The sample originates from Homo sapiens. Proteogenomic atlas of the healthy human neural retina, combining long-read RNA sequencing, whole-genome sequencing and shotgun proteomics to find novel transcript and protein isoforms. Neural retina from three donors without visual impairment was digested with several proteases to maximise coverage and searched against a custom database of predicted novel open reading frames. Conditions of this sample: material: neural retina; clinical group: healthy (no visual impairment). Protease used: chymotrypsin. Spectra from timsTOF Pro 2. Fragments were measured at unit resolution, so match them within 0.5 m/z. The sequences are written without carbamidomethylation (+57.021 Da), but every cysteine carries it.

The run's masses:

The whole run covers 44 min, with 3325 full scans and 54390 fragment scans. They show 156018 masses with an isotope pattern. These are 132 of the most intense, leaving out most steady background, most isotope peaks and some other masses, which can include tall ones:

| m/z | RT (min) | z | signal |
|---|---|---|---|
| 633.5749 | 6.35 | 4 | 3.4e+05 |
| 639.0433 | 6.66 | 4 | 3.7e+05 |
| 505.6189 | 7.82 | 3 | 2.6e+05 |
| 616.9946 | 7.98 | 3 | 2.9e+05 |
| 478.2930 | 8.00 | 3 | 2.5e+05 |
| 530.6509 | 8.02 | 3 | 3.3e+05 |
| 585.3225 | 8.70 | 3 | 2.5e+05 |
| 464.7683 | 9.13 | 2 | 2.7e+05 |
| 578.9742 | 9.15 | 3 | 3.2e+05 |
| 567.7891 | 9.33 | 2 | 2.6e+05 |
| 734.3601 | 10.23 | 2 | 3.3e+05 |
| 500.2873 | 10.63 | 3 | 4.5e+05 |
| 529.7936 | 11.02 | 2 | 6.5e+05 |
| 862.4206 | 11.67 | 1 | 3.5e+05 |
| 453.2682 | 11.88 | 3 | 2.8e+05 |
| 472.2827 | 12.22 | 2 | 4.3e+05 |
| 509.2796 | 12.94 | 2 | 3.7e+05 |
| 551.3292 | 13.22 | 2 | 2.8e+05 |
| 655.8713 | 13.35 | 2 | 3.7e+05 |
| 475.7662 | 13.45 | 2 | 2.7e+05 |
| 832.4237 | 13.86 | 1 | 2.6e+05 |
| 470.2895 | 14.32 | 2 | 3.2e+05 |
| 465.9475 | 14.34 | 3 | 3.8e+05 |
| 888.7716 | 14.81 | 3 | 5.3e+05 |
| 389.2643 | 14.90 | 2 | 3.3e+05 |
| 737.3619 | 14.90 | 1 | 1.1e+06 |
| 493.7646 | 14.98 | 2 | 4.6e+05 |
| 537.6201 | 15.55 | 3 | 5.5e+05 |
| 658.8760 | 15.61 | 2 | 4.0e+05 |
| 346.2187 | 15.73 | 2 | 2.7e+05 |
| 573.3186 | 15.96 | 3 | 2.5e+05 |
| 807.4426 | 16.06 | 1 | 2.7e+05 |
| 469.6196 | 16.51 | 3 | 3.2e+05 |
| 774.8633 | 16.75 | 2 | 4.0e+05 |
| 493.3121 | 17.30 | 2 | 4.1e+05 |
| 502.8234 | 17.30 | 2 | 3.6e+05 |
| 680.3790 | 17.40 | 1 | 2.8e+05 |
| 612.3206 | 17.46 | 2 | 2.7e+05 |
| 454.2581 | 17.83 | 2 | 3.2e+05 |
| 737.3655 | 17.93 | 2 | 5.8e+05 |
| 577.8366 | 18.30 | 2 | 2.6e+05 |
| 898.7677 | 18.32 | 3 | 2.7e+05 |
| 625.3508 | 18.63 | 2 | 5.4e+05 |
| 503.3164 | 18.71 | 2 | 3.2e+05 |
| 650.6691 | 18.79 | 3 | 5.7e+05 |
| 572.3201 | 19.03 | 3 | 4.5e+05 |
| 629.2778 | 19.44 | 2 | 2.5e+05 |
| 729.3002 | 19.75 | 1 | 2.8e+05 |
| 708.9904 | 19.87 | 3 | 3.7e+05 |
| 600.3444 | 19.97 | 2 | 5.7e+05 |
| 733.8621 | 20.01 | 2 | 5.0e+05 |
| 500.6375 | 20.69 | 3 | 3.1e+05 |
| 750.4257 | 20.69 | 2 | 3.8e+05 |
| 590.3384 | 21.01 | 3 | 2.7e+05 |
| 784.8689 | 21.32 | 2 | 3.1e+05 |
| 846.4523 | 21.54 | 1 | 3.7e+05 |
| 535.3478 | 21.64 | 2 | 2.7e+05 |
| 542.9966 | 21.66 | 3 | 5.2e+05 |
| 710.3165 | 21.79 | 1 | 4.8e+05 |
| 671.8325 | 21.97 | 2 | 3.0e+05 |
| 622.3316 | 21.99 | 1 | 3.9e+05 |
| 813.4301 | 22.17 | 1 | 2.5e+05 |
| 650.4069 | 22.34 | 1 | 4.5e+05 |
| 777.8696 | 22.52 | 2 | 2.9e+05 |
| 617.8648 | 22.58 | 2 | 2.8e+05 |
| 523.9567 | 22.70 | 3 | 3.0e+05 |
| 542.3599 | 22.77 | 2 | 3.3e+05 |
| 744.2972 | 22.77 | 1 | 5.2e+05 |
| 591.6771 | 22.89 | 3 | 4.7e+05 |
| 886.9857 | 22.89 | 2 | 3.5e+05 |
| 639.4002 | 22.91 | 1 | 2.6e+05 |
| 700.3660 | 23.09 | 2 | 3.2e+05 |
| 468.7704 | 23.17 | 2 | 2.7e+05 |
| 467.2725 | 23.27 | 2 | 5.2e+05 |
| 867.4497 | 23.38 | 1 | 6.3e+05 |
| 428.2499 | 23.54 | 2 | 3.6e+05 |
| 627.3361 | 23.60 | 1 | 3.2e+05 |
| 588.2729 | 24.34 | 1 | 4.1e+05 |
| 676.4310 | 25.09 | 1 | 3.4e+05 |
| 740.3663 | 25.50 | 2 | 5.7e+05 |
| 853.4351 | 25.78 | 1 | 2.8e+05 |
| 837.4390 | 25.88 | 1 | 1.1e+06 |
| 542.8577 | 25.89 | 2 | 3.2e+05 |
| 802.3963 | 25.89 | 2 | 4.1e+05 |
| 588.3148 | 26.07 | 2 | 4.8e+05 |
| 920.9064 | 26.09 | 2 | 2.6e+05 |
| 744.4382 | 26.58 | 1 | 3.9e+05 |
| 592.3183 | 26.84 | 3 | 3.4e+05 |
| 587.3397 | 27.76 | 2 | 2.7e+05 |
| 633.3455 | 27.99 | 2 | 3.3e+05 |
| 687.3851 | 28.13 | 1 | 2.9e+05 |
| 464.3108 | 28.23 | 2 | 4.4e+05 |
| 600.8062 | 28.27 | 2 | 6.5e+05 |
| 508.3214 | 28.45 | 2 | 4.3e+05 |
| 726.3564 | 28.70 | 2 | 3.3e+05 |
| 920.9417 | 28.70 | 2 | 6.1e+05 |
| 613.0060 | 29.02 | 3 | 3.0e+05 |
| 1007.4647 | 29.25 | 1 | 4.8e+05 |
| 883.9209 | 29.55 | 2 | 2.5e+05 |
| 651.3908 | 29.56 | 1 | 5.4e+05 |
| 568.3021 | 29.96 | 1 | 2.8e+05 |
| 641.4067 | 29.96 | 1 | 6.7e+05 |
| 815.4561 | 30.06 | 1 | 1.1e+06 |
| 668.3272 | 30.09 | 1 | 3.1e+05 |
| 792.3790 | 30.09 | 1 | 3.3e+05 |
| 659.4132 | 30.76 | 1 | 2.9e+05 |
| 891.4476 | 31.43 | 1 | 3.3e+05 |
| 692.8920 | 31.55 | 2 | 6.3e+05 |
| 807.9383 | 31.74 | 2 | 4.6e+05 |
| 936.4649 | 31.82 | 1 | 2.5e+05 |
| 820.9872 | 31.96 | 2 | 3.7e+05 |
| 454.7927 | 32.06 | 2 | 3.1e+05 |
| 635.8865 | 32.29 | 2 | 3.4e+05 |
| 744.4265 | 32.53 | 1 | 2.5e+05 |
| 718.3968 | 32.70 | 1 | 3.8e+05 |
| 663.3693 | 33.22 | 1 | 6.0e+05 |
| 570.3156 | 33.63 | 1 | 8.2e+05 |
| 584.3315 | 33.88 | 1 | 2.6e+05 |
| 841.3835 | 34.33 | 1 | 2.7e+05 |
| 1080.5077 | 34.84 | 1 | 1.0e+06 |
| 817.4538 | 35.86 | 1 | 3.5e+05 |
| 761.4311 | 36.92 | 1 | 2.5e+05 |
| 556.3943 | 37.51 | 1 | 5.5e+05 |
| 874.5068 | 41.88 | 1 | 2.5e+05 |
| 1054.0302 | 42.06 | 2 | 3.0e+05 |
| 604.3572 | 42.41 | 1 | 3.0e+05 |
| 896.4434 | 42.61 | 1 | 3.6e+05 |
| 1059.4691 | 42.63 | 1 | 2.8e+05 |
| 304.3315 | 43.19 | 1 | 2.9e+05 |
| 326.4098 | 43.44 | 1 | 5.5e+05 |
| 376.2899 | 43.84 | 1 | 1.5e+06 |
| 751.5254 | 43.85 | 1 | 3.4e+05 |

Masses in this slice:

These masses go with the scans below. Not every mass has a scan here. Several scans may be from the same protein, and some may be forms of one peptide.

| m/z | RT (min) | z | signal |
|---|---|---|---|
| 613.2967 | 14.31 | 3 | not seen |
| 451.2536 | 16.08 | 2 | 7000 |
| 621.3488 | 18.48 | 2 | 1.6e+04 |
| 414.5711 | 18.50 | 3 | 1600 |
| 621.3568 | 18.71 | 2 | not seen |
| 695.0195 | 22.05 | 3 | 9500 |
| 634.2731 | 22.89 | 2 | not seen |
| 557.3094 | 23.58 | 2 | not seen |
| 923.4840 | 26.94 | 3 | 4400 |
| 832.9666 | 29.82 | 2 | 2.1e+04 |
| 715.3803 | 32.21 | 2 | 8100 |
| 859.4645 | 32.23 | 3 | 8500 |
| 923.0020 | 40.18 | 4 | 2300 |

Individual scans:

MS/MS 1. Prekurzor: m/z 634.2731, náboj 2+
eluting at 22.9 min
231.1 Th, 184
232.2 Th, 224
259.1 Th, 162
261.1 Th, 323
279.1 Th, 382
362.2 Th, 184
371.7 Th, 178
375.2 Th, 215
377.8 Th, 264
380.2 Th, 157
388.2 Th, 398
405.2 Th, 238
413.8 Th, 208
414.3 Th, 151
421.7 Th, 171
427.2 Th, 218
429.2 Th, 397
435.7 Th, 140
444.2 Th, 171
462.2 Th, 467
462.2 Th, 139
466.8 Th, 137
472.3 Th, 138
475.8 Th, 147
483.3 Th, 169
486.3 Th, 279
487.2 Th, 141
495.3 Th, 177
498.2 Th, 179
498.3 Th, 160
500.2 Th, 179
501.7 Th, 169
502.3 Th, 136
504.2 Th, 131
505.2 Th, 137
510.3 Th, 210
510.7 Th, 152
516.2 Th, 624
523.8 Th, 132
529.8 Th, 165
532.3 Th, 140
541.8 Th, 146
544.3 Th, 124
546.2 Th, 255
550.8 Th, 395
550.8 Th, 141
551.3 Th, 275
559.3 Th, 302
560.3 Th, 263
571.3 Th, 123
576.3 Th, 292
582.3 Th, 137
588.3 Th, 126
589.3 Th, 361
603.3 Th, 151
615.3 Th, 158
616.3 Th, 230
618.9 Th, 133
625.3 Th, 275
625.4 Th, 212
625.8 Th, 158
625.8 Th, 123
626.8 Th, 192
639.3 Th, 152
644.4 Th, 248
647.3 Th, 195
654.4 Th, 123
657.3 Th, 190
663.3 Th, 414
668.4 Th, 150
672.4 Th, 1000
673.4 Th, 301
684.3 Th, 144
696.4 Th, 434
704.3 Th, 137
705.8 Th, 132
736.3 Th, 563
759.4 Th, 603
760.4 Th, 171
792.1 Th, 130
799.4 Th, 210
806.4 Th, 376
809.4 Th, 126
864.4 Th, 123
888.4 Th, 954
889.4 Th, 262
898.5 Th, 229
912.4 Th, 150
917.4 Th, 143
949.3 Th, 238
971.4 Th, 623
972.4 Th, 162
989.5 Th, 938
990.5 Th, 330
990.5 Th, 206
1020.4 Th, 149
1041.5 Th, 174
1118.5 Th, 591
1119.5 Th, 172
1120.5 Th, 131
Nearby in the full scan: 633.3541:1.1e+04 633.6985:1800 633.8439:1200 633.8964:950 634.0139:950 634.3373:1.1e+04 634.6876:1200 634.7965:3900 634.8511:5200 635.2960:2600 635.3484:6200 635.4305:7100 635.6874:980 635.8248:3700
Annotated peaks: 279.1 [y2], 380.2 [y3], 806.4 [y7], 375.2 [b3], 462.2 [b4], 559.3 [b5], 672.4 [b6], 759.4 [b7], 888.4 [b8], 989.5 [b9], 1118.5 [b10], 362.2 [y3-H2O], 444.2 [b4-H2O], 654.4 [b6-H2O], 971.4 [b9-H2O], 625.3 [parent-H2O++], 673.4 [b6 M+1], 760.4 [b7 M+1], 889.4 [b8 M+1], 990.5 [b9 M+1], 1119.5 [b10 M+1]
Best candidate: KDMSPLSETEM
Estimated confidence: strong
Source protein: Microtubule-associated protein 4 (MAP4, P27816)

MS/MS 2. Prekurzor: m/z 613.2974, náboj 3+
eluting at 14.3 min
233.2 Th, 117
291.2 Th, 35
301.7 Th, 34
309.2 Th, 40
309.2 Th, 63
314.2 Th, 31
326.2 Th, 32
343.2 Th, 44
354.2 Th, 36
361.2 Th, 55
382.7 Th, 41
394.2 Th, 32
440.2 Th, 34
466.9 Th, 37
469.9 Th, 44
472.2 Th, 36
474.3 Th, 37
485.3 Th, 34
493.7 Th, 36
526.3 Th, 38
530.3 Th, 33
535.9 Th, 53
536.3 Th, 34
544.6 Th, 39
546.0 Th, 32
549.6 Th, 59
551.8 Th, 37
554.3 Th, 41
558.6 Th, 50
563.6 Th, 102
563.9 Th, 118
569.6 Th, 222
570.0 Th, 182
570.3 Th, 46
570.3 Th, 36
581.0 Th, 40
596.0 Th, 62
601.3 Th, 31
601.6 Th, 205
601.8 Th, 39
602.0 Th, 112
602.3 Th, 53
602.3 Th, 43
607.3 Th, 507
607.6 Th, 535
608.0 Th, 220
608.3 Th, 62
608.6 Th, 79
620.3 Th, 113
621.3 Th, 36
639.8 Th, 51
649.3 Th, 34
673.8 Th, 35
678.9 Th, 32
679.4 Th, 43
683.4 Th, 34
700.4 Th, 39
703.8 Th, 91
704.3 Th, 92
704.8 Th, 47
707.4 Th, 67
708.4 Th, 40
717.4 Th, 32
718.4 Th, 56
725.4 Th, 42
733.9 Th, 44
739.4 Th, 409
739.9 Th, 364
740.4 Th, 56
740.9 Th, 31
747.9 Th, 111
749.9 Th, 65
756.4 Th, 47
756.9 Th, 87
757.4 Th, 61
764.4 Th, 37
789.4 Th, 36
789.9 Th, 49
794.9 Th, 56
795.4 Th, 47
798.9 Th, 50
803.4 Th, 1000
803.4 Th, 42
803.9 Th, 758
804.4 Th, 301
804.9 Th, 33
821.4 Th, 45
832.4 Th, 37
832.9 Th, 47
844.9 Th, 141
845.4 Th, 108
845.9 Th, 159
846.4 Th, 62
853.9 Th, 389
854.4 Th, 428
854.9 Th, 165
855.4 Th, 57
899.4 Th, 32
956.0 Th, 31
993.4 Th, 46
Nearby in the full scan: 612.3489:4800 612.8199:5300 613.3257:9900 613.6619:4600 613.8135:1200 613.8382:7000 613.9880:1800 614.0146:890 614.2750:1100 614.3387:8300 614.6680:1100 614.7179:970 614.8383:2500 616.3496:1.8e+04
Annotated peaks: 233.2 [y2], 361.2 [y3], 717.4 [y6], 845.4 [y7], 309.2 [b3], 620.3 [b6], 707.4 [b7], 764.4 [b8], 821.4 [b9], 993.4 [b11], 703.8 [b14++], 739.4 [b15++], 803.4 [b16++], 853.9 [b17++], 844.9 [b17-H2O++], 607.6 [parent-H2O+++], 621.3 [b6 M+1], 708.4 [b7 M+1]
Best candidate: NGHPTLSGGGDQREAQTL
Estimated confidence: very strong
Source protein: Microtubule-associated protein 4 (MAP4, P27816)

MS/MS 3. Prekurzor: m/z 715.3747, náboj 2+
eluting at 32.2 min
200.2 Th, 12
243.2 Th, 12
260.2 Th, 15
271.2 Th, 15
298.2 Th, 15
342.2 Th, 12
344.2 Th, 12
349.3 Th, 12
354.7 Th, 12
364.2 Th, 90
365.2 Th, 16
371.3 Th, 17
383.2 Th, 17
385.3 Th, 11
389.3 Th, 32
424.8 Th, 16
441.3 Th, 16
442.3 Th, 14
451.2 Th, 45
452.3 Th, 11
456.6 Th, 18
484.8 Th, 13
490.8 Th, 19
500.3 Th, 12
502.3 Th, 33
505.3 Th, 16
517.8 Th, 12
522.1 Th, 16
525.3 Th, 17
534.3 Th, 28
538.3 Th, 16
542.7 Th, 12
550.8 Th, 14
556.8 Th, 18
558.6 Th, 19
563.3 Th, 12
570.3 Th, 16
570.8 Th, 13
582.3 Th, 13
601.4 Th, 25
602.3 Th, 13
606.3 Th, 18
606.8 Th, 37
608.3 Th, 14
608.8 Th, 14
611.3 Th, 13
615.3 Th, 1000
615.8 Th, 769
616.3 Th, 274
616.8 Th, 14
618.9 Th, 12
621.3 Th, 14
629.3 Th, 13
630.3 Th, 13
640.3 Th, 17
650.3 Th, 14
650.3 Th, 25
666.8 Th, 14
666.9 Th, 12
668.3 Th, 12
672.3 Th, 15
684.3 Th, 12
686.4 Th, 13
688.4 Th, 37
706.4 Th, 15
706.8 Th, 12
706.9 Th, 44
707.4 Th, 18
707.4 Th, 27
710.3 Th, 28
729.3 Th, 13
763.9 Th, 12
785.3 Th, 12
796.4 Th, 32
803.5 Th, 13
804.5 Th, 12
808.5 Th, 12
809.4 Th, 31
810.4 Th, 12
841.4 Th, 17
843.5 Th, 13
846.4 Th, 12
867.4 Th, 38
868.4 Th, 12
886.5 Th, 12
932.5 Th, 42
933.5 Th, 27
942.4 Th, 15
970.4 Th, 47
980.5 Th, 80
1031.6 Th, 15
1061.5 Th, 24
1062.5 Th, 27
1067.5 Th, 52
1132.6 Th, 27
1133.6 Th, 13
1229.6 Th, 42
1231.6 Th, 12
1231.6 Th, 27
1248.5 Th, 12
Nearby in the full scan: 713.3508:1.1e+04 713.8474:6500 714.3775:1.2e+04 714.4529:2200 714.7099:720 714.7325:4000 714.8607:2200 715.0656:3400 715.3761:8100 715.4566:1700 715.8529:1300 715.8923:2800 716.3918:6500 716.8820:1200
Annotated peaks: 389.3 [y3], 502.3 [y4], 601.4 [y5], 688.4 [y6], 932.5 [y8], 1061.5 [y9], 1132.6 [y10], 1229.6 [y11], 615.3 [y11++], 602.3 [y5 M+1], 933.5 [y8 M+1], 1133.6 [y10 M+1]
Best candidate: SLPAEEDSVLEKL
Estimated confidence: very strong
Source protein: Microtubule-associated protein 4 (MAP4, P27816)

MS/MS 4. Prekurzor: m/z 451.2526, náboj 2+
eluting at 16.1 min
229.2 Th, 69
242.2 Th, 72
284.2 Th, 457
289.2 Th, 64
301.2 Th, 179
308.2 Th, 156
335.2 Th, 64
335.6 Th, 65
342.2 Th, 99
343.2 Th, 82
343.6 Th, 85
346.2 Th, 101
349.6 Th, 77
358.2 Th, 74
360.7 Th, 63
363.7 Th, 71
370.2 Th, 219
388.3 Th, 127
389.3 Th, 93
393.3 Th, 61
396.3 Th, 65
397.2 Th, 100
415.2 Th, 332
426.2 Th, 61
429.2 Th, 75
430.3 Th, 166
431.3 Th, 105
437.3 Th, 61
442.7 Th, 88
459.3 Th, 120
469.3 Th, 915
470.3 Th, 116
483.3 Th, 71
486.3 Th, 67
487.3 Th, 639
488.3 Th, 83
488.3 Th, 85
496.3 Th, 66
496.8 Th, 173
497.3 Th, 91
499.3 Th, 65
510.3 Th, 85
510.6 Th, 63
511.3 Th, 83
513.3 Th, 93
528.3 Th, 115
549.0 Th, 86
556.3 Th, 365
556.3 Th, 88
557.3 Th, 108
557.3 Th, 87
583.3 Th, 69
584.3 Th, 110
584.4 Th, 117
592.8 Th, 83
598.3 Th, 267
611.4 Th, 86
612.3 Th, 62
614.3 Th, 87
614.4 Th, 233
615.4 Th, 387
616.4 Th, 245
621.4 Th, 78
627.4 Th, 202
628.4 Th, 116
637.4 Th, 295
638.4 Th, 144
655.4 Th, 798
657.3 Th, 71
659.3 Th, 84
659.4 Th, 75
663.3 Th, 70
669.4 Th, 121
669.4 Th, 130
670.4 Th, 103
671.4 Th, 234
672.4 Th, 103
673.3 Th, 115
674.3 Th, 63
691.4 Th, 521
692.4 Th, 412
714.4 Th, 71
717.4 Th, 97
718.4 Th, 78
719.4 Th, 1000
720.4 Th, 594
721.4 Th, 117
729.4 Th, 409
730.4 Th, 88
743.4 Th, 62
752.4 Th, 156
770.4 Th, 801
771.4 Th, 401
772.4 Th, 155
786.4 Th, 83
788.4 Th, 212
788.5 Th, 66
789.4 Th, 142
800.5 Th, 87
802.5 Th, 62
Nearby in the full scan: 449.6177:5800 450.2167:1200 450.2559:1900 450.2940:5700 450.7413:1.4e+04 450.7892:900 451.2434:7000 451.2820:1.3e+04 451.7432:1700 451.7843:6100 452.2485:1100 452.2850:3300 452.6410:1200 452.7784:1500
Annotated peaks: 415.2 [y4], 729.4 [y7], 800.5 [y8], 301.2 [b3], 388.3 [b4], 487.3 [b5], 584.4 [b6], 655.4 [b7], 770.4 [b8], 229.2 [y2-H2O], 397.2 [y4-H2O], 496.3 [y5-H2O], 583.3 [y6-H2O], 284.2 [b3-NH3], 370.2 [b4-H2O], 469.3 [b5-H2O], 637.4 [b7-H2O], 752.4 [b8-H2O], 488.3 [b5 M+1], 730.4 [y7 M+1], 771.4 [b8 M+1]
Best candidate: TAKSVPADL
Estimated confidence: very strong
Source protein: Microtubule-associated protein 4 (MAP4, P27816)

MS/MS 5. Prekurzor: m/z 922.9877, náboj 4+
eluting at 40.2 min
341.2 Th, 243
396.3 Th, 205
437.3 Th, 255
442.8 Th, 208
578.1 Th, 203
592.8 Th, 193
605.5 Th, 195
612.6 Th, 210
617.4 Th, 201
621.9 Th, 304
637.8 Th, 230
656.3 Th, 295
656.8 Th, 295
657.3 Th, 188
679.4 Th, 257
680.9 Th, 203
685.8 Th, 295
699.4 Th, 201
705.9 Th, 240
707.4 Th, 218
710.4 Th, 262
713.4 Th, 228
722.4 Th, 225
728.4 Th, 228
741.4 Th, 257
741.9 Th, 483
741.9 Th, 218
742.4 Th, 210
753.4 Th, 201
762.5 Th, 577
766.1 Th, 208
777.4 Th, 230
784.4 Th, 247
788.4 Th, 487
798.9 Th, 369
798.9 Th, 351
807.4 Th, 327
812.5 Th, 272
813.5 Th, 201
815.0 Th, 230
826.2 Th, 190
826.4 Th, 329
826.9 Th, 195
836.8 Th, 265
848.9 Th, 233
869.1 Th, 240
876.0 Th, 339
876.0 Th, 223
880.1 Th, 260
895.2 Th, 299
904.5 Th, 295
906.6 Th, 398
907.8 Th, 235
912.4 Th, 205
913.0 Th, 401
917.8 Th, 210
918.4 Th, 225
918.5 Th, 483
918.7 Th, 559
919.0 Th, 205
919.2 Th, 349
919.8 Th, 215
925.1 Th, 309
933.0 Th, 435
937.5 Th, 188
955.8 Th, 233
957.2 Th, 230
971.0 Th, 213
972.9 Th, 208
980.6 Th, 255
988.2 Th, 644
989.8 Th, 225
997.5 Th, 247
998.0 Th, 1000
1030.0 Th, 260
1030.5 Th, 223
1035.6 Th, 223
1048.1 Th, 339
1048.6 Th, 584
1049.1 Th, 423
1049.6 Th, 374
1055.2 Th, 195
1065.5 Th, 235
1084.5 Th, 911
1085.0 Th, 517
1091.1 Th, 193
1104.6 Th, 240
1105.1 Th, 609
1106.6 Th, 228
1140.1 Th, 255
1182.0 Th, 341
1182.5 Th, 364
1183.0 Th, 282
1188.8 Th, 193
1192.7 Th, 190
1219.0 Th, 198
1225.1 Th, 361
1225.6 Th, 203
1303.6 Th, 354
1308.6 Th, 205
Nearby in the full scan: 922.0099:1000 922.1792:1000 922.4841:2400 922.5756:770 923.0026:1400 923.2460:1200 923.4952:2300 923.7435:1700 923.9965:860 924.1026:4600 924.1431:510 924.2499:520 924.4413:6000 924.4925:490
Annotated peaks: 812.5 [y8], 876.0 [y17++], 933.0 [y18++], 998.0 [y19++], 1048.6 [y20++], 1105.1 [y21++], 1140.1 [y22++], 988.2 [y28+++], 728.4 [b6], 1182.5 [b10], 656.3 [b11++], 705.9 [b12++], 741.4 [b13++], 913.0 [b16++], 1084.5 [b19++], 1225.1 [b22++], 437.3 [b4-H2O], 710.4 [b6-H2O], 807.4 [b7-H2O], 918.7 [parent-H2O++++]
Best candidate: IKNVCLPPEMEVALTEDQVPALKTEAPLAKDGVL
Estimated confidence: very strong
Source protein: Microtubule-associated protein 4 (MAP4, P27816)

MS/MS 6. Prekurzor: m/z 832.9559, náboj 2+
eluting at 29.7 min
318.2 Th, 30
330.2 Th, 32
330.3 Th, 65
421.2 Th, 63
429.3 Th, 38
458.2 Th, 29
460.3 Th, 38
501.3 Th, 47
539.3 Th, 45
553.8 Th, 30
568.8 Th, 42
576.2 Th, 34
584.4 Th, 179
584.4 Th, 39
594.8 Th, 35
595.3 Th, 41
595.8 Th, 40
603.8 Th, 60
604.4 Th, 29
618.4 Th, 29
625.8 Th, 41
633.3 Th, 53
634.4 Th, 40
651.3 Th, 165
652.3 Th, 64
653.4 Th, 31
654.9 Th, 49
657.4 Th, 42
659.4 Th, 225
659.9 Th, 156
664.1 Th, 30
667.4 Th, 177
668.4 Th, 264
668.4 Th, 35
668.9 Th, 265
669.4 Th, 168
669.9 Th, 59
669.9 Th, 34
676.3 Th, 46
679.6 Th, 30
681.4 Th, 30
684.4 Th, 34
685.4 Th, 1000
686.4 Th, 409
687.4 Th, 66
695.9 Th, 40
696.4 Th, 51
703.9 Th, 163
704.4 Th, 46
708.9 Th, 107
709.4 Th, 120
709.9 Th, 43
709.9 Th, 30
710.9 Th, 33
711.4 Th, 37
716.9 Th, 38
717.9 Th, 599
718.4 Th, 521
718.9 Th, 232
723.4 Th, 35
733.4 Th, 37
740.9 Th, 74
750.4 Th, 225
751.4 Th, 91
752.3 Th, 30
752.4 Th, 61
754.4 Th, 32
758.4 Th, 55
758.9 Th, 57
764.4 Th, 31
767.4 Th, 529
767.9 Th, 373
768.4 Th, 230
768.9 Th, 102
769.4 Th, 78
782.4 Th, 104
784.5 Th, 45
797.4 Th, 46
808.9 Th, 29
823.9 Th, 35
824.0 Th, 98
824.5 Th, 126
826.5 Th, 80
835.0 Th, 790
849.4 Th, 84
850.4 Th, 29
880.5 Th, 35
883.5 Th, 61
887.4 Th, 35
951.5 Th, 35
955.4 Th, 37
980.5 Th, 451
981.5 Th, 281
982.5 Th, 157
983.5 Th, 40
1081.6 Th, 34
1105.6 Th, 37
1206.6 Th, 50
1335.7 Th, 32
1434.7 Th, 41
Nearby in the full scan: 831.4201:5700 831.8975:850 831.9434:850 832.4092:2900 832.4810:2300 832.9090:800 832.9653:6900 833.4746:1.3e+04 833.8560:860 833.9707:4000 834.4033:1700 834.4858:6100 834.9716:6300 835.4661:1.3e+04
Annotated peaks: 330.3 [y3], 883.5 [y8], 980.5 [y9], 1081.6 [y10], 584.4 [b6], 685.4 [b7], 782.4 [b8], 1105.6 [b11], 1206.6 [b12], 1335.7 [b13], 1434.7 [b14], 717.9 [b14++], 767.4 [b15++], 667.4 [b7-H2O], 668.4 [b7-NH3], 764.4 [b8-H2O], 657.4 [a7], 824.0 [parent-H2O++], 686.4 [b7 M+1], 981.5 [y9 M+1]
Best candidate: ALGKDVTPPPETEVVL
Estimated confidence: very strong
Source protein: Microtubule-associated protein 4 (MAP4, P27816)

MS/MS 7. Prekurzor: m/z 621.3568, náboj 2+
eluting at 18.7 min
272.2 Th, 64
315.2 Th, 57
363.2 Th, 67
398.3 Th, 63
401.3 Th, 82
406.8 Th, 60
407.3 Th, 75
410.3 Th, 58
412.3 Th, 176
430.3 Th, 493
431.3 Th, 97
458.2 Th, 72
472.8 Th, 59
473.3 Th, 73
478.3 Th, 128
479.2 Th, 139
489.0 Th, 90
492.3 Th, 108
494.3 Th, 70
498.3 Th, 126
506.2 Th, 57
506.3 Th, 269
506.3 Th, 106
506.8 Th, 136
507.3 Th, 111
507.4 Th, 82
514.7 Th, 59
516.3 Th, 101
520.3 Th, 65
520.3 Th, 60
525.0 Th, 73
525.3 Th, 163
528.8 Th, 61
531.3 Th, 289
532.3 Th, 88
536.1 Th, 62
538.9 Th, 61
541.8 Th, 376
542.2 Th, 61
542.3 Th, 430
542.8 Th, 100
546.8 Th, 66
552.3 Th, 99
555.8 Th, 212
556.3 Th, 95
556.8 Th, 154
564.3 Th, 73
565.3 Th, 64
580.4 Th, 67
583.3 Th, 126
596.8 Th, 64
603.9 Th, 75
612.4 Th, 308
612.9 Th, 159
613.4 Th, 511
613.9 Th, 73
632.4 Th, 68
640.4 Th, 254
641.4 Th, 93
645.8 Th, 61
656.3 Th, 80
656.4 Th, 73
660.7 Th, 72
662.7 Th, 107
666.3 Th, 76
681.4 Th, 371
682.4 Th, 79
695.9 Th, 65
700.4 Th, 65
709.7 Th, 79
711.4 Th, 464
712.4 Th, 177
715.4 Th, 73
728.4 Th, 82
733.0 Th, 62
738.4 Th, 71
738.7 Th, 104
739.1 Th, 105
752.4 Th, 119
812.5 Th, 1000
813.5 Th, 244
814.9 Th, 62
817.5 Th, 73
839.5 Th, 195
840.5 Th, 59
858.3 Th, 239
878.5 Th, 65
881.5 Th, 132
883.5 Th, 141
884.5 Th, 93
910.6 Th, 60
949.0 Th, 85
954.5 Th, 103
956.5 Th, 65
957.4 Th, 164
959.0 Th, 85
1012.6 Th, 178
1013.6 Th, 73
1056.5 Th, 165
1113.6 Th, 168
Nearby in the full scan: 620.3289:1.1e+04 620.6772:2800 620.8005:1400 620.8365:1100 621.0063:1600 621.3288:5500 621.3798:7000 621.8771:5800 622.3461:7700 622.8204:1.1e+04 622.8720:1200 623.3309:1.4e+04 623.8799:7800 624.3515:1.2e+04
Annotated peaks: 531.3 [y5], 715.4 [y7], 812.5 [y8], 406.8 [y8++], 883.5 [y9], 1012.6 [y10], 1113.6 [y11], 430.3 [b4], 640.4 [b6], 711.4 [b7], 839.5 [b8], 954.5 [b9], 412.3 [b4-H2O], 612.4 [parent-H2O++], 431.3 [b4 M+1], 532.3 [y5 M+1], 641.4 [b6 M+1], 712.4 [b7 M+1], 813.5 [y8 M+1], 840.5 [b8 M+1], 884.5 [y9 M+1], 1013.6 [y10 M+1]
Best candidate: KTEAPLAKDGVL
Estimated confidence: very strong
Source protein: Microtubule-associated protein 4 (MAP4, P27816)

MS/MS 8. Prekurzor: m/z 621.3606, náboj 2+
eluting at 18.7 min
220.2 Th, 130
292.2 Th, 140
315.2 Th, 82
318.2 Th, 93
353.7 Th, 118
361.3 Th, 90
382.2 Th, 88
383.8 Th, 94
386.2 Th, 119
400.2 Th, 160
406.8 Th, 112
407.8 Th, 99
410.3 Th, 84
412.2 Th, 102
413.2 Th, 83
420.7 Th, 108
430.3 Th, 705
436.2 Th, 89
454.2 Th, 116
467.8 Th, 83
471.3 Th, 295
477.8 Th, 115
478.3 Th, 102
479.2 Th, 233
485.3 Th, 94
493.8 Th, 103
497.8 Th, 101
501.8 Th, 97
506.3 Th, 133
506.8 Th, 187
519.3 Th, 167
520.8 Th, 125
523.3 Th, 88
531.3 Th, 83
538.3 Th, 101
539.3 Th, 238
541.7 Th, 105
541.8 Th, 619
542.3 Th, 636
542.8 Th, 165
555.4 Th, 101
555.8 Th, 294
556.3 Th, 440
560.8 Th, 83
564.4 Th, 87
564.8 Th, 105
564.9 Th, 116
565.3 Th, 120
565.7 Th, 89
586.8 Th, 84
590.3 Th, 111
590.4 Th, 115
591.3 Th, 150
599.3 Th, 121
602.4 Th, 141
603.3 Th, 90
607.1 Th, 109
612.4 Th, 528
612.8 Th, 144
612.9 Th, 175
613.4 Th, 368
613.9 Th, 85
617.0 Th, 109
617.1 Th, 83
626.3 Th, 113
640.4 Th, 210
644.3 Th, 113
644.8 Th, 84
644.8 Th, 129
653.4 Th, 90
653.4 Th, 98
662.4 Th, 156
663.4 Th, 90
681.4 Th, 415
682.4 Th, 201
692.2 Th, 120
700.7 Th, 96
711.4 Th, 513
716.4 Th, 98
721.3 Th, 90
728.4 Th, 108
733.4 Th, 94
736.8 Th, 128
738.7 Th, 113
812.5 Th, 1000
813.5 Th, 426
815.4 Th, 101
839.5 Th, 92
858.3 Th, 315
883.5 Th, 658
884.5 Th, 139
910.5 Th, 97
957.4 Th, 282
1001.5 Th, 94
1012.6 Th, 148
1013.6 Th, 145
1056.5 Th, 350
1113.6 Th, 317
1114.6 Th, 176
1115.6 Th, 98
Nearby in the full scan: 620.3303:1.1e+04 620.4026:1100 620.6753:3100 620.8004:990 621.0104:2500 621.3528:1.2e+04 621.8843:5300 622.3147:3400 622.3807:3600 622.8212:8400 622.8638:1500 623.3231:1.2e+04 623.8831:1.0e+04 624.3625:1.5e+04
The same precursor as scan 7 and at about the same time. Recurring here: scan 7's b6, b7, b8, y5, y8, y9, y10 and y11.
Annotated peaks: 531.3 [y5], 602.4 [y6], 812.5 [y8], 883.5 [y9], 1012.6 [y10], 1113.6 [y11], 430.3 [b4], 640.4 [b6], 711.4 [b7], 839.5 [b8], 412.2 [b4-H2O], 612.4 [parent-H2O++], 813.5 [y8 M+1], 884.5 [y9 M+1], 1114.6 [y11 M+1]
Best candidate: KTEAPLAKDGVL
Estimated confidence: very strong
Source protein: Microtubule-associated protein 4 (MAP4, P27816)

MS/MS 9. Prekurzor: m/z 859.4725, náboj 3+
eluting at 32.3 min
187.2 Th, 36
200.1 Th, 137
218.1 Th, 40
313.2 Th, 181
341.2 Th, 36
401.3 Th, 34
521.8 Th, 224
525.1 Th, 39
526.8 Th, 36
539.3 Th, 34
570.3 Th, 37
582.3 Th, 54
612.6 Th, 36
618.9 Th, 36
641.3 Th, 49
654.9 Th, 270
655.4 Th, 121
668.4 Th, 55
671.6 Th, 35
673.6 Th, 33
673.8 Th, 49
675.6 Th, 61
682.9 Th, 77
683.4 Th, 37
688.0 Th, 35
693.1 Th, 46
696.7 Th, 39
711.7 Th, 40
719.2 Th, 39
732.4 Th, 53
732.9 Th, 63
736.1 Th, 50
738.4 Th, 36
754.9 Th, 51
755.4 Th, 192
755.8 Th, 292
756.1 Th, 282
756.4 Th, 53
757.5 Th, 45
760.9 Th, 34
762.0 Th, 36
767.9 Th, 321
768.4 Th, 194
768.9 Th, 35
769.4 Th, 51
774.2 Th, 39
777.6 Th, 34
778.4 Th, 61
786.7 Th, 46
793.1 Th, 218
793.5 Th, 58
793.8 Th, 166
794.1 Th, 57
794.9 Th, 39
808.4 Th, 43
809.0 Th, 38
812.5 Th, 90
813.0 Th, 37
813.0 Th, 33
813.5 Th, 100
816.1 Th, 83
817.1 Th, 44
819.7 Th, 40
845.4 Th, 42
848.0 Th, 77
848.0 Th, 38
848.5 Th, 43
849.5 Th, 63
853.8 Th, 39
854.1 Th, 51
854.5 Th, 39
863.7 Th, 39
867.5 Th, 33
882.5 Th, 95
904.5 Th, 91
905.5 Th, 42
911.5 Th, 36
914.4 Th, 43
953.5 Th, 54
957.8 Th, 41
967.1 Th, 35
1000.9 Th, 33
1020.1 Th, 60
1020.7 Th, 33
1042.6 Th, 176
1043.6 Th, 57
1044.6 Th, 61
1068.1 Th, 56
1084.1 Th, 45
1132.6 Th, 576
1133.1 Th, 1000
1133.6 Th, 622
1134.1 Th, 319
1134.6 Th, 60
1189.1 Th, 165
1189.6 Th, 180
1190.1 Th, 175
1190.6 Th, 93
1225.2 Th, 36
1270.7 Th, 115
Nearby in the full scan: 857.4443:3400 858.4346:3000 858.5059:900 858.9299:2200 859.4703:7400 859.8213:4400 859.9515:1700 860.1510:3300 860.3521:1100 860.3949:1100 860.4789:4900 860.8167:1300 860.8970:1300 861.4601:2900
Annotated peaks: 401.3 [y4], 1042.6 [y10], 521.8 [y10++], 812.5 [y16++], 848.0 [y17++], 904.5 [y18++], 1084.1 [y21++], 1133.1 [y22++], 1189.6 [y23++], 793.1 [y23+++], 200.1 [b2], 313.2 [b3], 539.3 [b5], 882.5 [b8], 953.5 [b9], 767.9 [b15++], 655.4 [y13-H2O++], 755.8 [y22+++ or y15-NH3++], 816.1 [b24+++ or b16++], 1043.6 [y10 M+1]
Best candidate: AQLPETEIAPAKDVAPSTVKEVGLL
Estimated confidence: very strong
Source protein: Microtubule-associated protein 4 (MAP4, P27816)

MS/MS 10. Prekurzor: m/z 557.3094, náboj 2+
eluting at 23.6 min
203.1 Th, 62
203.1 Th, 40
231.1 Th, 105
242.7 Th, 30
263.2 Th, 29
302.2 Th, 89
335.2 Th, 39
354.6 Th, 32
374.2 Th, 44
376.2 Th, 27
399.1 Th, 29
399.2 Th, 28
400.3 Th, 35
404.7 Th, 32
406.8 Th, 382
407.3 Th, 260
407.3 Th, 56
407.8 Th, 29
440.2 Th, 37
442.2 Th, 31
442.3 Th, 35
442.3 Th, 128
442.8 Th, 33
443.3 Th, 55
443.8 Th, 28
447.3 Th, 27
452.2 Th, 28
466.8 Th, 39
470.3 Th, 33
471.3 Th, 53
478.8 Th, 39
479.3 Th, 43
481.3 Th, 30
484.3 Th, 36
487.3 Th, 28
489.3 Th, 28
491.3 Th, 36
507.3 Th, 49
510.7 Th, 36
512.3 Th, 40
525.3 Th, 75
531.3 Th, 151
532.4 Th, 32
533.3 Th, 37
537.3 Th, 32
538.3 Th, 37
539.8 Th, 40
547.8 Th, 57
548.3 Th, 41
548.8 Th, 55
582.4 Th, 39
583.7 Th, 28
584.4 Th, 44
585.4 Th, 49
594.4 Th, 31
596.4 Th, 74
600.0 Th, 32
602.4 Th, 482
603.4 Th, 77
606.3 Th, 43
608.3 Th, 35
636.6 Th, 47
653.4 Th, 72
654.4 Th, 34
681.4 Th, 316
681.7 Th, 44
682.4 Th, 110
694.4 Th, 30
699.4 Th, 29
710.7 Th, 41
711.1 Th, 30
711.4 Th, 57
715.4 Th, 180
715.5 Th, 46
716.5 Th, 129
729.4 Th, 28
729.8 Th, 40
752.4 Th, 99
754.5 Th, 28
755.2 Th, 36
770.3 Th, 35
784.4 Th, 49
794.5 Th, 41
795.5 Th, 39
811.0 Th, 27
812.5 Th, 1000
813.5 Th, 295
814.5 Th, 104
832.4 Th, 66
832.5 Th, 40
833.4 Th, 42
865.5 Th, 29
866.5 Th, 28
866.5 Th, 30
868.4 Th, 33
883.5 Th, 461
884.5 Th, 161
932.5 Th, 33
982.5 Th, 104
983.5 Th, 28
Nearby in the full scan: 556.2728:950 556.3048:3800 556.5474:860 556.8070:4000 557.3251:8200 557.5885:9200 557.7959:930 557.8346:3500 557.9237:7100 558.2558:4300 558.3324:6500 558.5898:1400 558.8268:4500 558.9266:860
Relative to scan 7, this peptide measures about 128.09 Da lighter. The peaks in common include scan 7's y5, y7, y8, y8++ and y9. Shifted by that mass: that scan's b4 to 302.2 (b3 here), b6 to 512.3 (b5 here), b8 to 711.4 (b7 here).
Annotated peaks: 531.3 [y5], 602.4 [y6], 715.4 [y7], 812.5 [y8], 406.8 [y8++], 883.5 [y9], 302.2 [b3], 399.1 [b4], 512.3 [b5], 711.4 [b7], 982.5 [b10], 584.4 [y6-H2O], 585.4 [y6-NH3], 794.5 [y8-H2O], 694.4 [b7-NH3], 203.1 [a2], 231.1 [b2 or y2], 442.3 [y9++ or b9++], 532.4 [y5 M+1], 603.4 [y6 M+1], 813.5 [y8 M+1], 884.5 [y9 M+1], 983.5 [b10 M+1]
Best candidate: TEAPLAKDGVL
Estimated confidence: very strong
Source protein: Microtubule-associated protein 4 (MAP4, P27816)

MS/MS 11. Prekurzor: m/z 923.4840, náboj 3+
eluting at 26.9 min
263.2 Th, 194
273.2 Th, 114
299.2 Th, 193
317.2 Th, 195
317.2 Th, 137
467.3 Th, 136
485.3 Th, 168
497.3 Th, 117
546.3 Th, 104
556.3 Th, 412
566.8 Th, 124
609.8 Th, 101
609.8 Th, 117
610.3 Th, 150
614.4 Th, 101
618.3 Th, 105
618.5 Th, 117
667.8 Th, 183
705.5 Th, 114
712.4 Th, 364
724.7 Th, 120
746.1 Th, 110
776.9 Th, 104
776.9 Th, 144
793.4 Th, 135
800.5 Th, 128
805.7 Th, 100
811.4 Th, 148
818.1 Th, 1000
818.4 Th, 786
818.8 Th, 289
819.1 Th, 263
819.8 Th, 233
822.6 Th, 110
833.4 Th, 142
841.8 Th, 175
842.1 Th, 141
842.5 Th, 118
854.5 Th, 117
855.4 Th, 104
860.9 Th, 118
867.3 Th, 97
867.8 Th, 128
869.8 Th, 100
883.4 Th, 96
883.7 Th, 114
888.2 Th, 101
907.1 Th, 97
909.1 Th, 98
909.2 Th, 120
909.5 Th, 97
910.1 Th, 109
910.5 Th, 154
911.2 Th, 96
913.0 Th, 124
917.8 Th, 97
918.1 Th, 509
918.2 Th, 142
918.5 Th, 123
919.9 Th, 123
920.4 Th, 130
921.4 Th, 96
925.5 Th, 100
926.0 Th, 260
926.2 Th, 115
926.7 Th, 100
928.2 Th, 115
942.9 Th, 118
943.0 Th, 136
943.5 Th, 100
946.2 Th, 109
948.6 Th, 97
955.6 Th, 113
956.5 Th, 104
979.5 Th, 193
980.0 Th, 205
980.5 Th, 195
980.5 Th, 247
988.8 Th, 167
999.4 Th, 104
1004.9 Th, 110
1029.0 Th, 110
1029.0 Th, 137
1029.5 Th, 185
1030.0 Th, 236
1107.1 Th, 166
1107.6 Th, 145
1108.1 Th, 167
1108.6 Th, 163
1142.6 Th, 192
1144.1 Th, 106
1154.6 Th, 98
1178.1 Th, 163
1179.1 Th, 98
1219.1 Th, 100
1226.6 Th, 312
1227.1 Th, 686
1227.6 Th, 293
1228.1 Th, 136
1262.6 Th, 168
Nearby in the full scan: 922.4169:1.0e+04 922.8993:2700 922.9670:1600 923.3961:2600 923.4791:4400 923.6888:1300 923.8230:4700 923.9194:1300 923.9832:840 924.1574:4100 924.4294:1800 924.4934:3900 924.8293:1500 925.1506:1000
Annotated peaks: 263.2 [y2], 1226.6 [y24++], 818.1 [y24+++], 317.2 [b4], 485.3 [b6], 556.3 [b7], 712.4 [b9], 811.4 [b10], 1108.6 [b23++], 299.2 [b4-H2O], 467.3 [b6-H2O], 793.4 [b10-H2O]
Best candidate: SGTAPAAGVVPSRVKATPMPSRPSTTPF as its M+1 isotope
Estimated confidence: moderate
Source protein: Microtubule-associated protein 4 (MAP4, P27816), if the peptide is right

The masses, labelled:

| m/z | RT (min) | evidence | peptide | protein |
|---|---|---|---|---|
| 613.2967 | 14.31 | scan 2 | NGHPTLSGGGDQREAQTL | MAP4 |
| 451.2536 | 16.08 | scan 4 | TAKSVPADL | MAP4 |
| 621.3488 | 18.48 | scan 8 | KTEAPLAKDGVL | MAP4 |
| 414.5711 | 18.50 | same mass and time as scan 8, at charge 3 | KTEAPLAKDGVL | MAP4 |
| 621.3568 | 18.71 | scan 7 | KTEAPLAKDGVL | MAP4 |
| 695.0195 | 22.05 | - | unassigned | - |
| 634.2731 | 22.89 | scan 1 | KDMSPLSETEM | MAP4 |
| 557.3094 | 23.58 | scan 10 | TEAPLAKDGVL | MAP4 |
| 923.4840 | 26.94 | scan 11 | SGTAPAAGVVPSRVKATPMPSRPSTTPF as its M+1 isotope (uncertain) | MAP4, if the peptide is right |
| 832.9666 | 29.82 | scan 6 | ALGKDVTPPPETEVVL | MAP4 |
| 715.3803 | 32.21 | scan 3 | SLPAEEDSVLEKL | MAP4 |
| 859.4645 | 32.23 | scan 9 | AQLPETEIAPAKDVAPSTVKEVGLL | MAP4 |
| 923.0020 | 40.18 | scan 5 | IKNVCLPPEMEVALTEDQVPALKTEAPLAKDGVL | MAP4 |

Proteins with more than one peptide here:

- Scans 1, 2, 3, 4, 5, 6, 7, 8, 9 and 10: 9 peptides of Microtubule-associated protein 4 (MAP4, P27816). These scans cover residues 479-564, 636-648, 850-858 and 1126-1143 of its 1152 residues. Scan 11 may belong here too.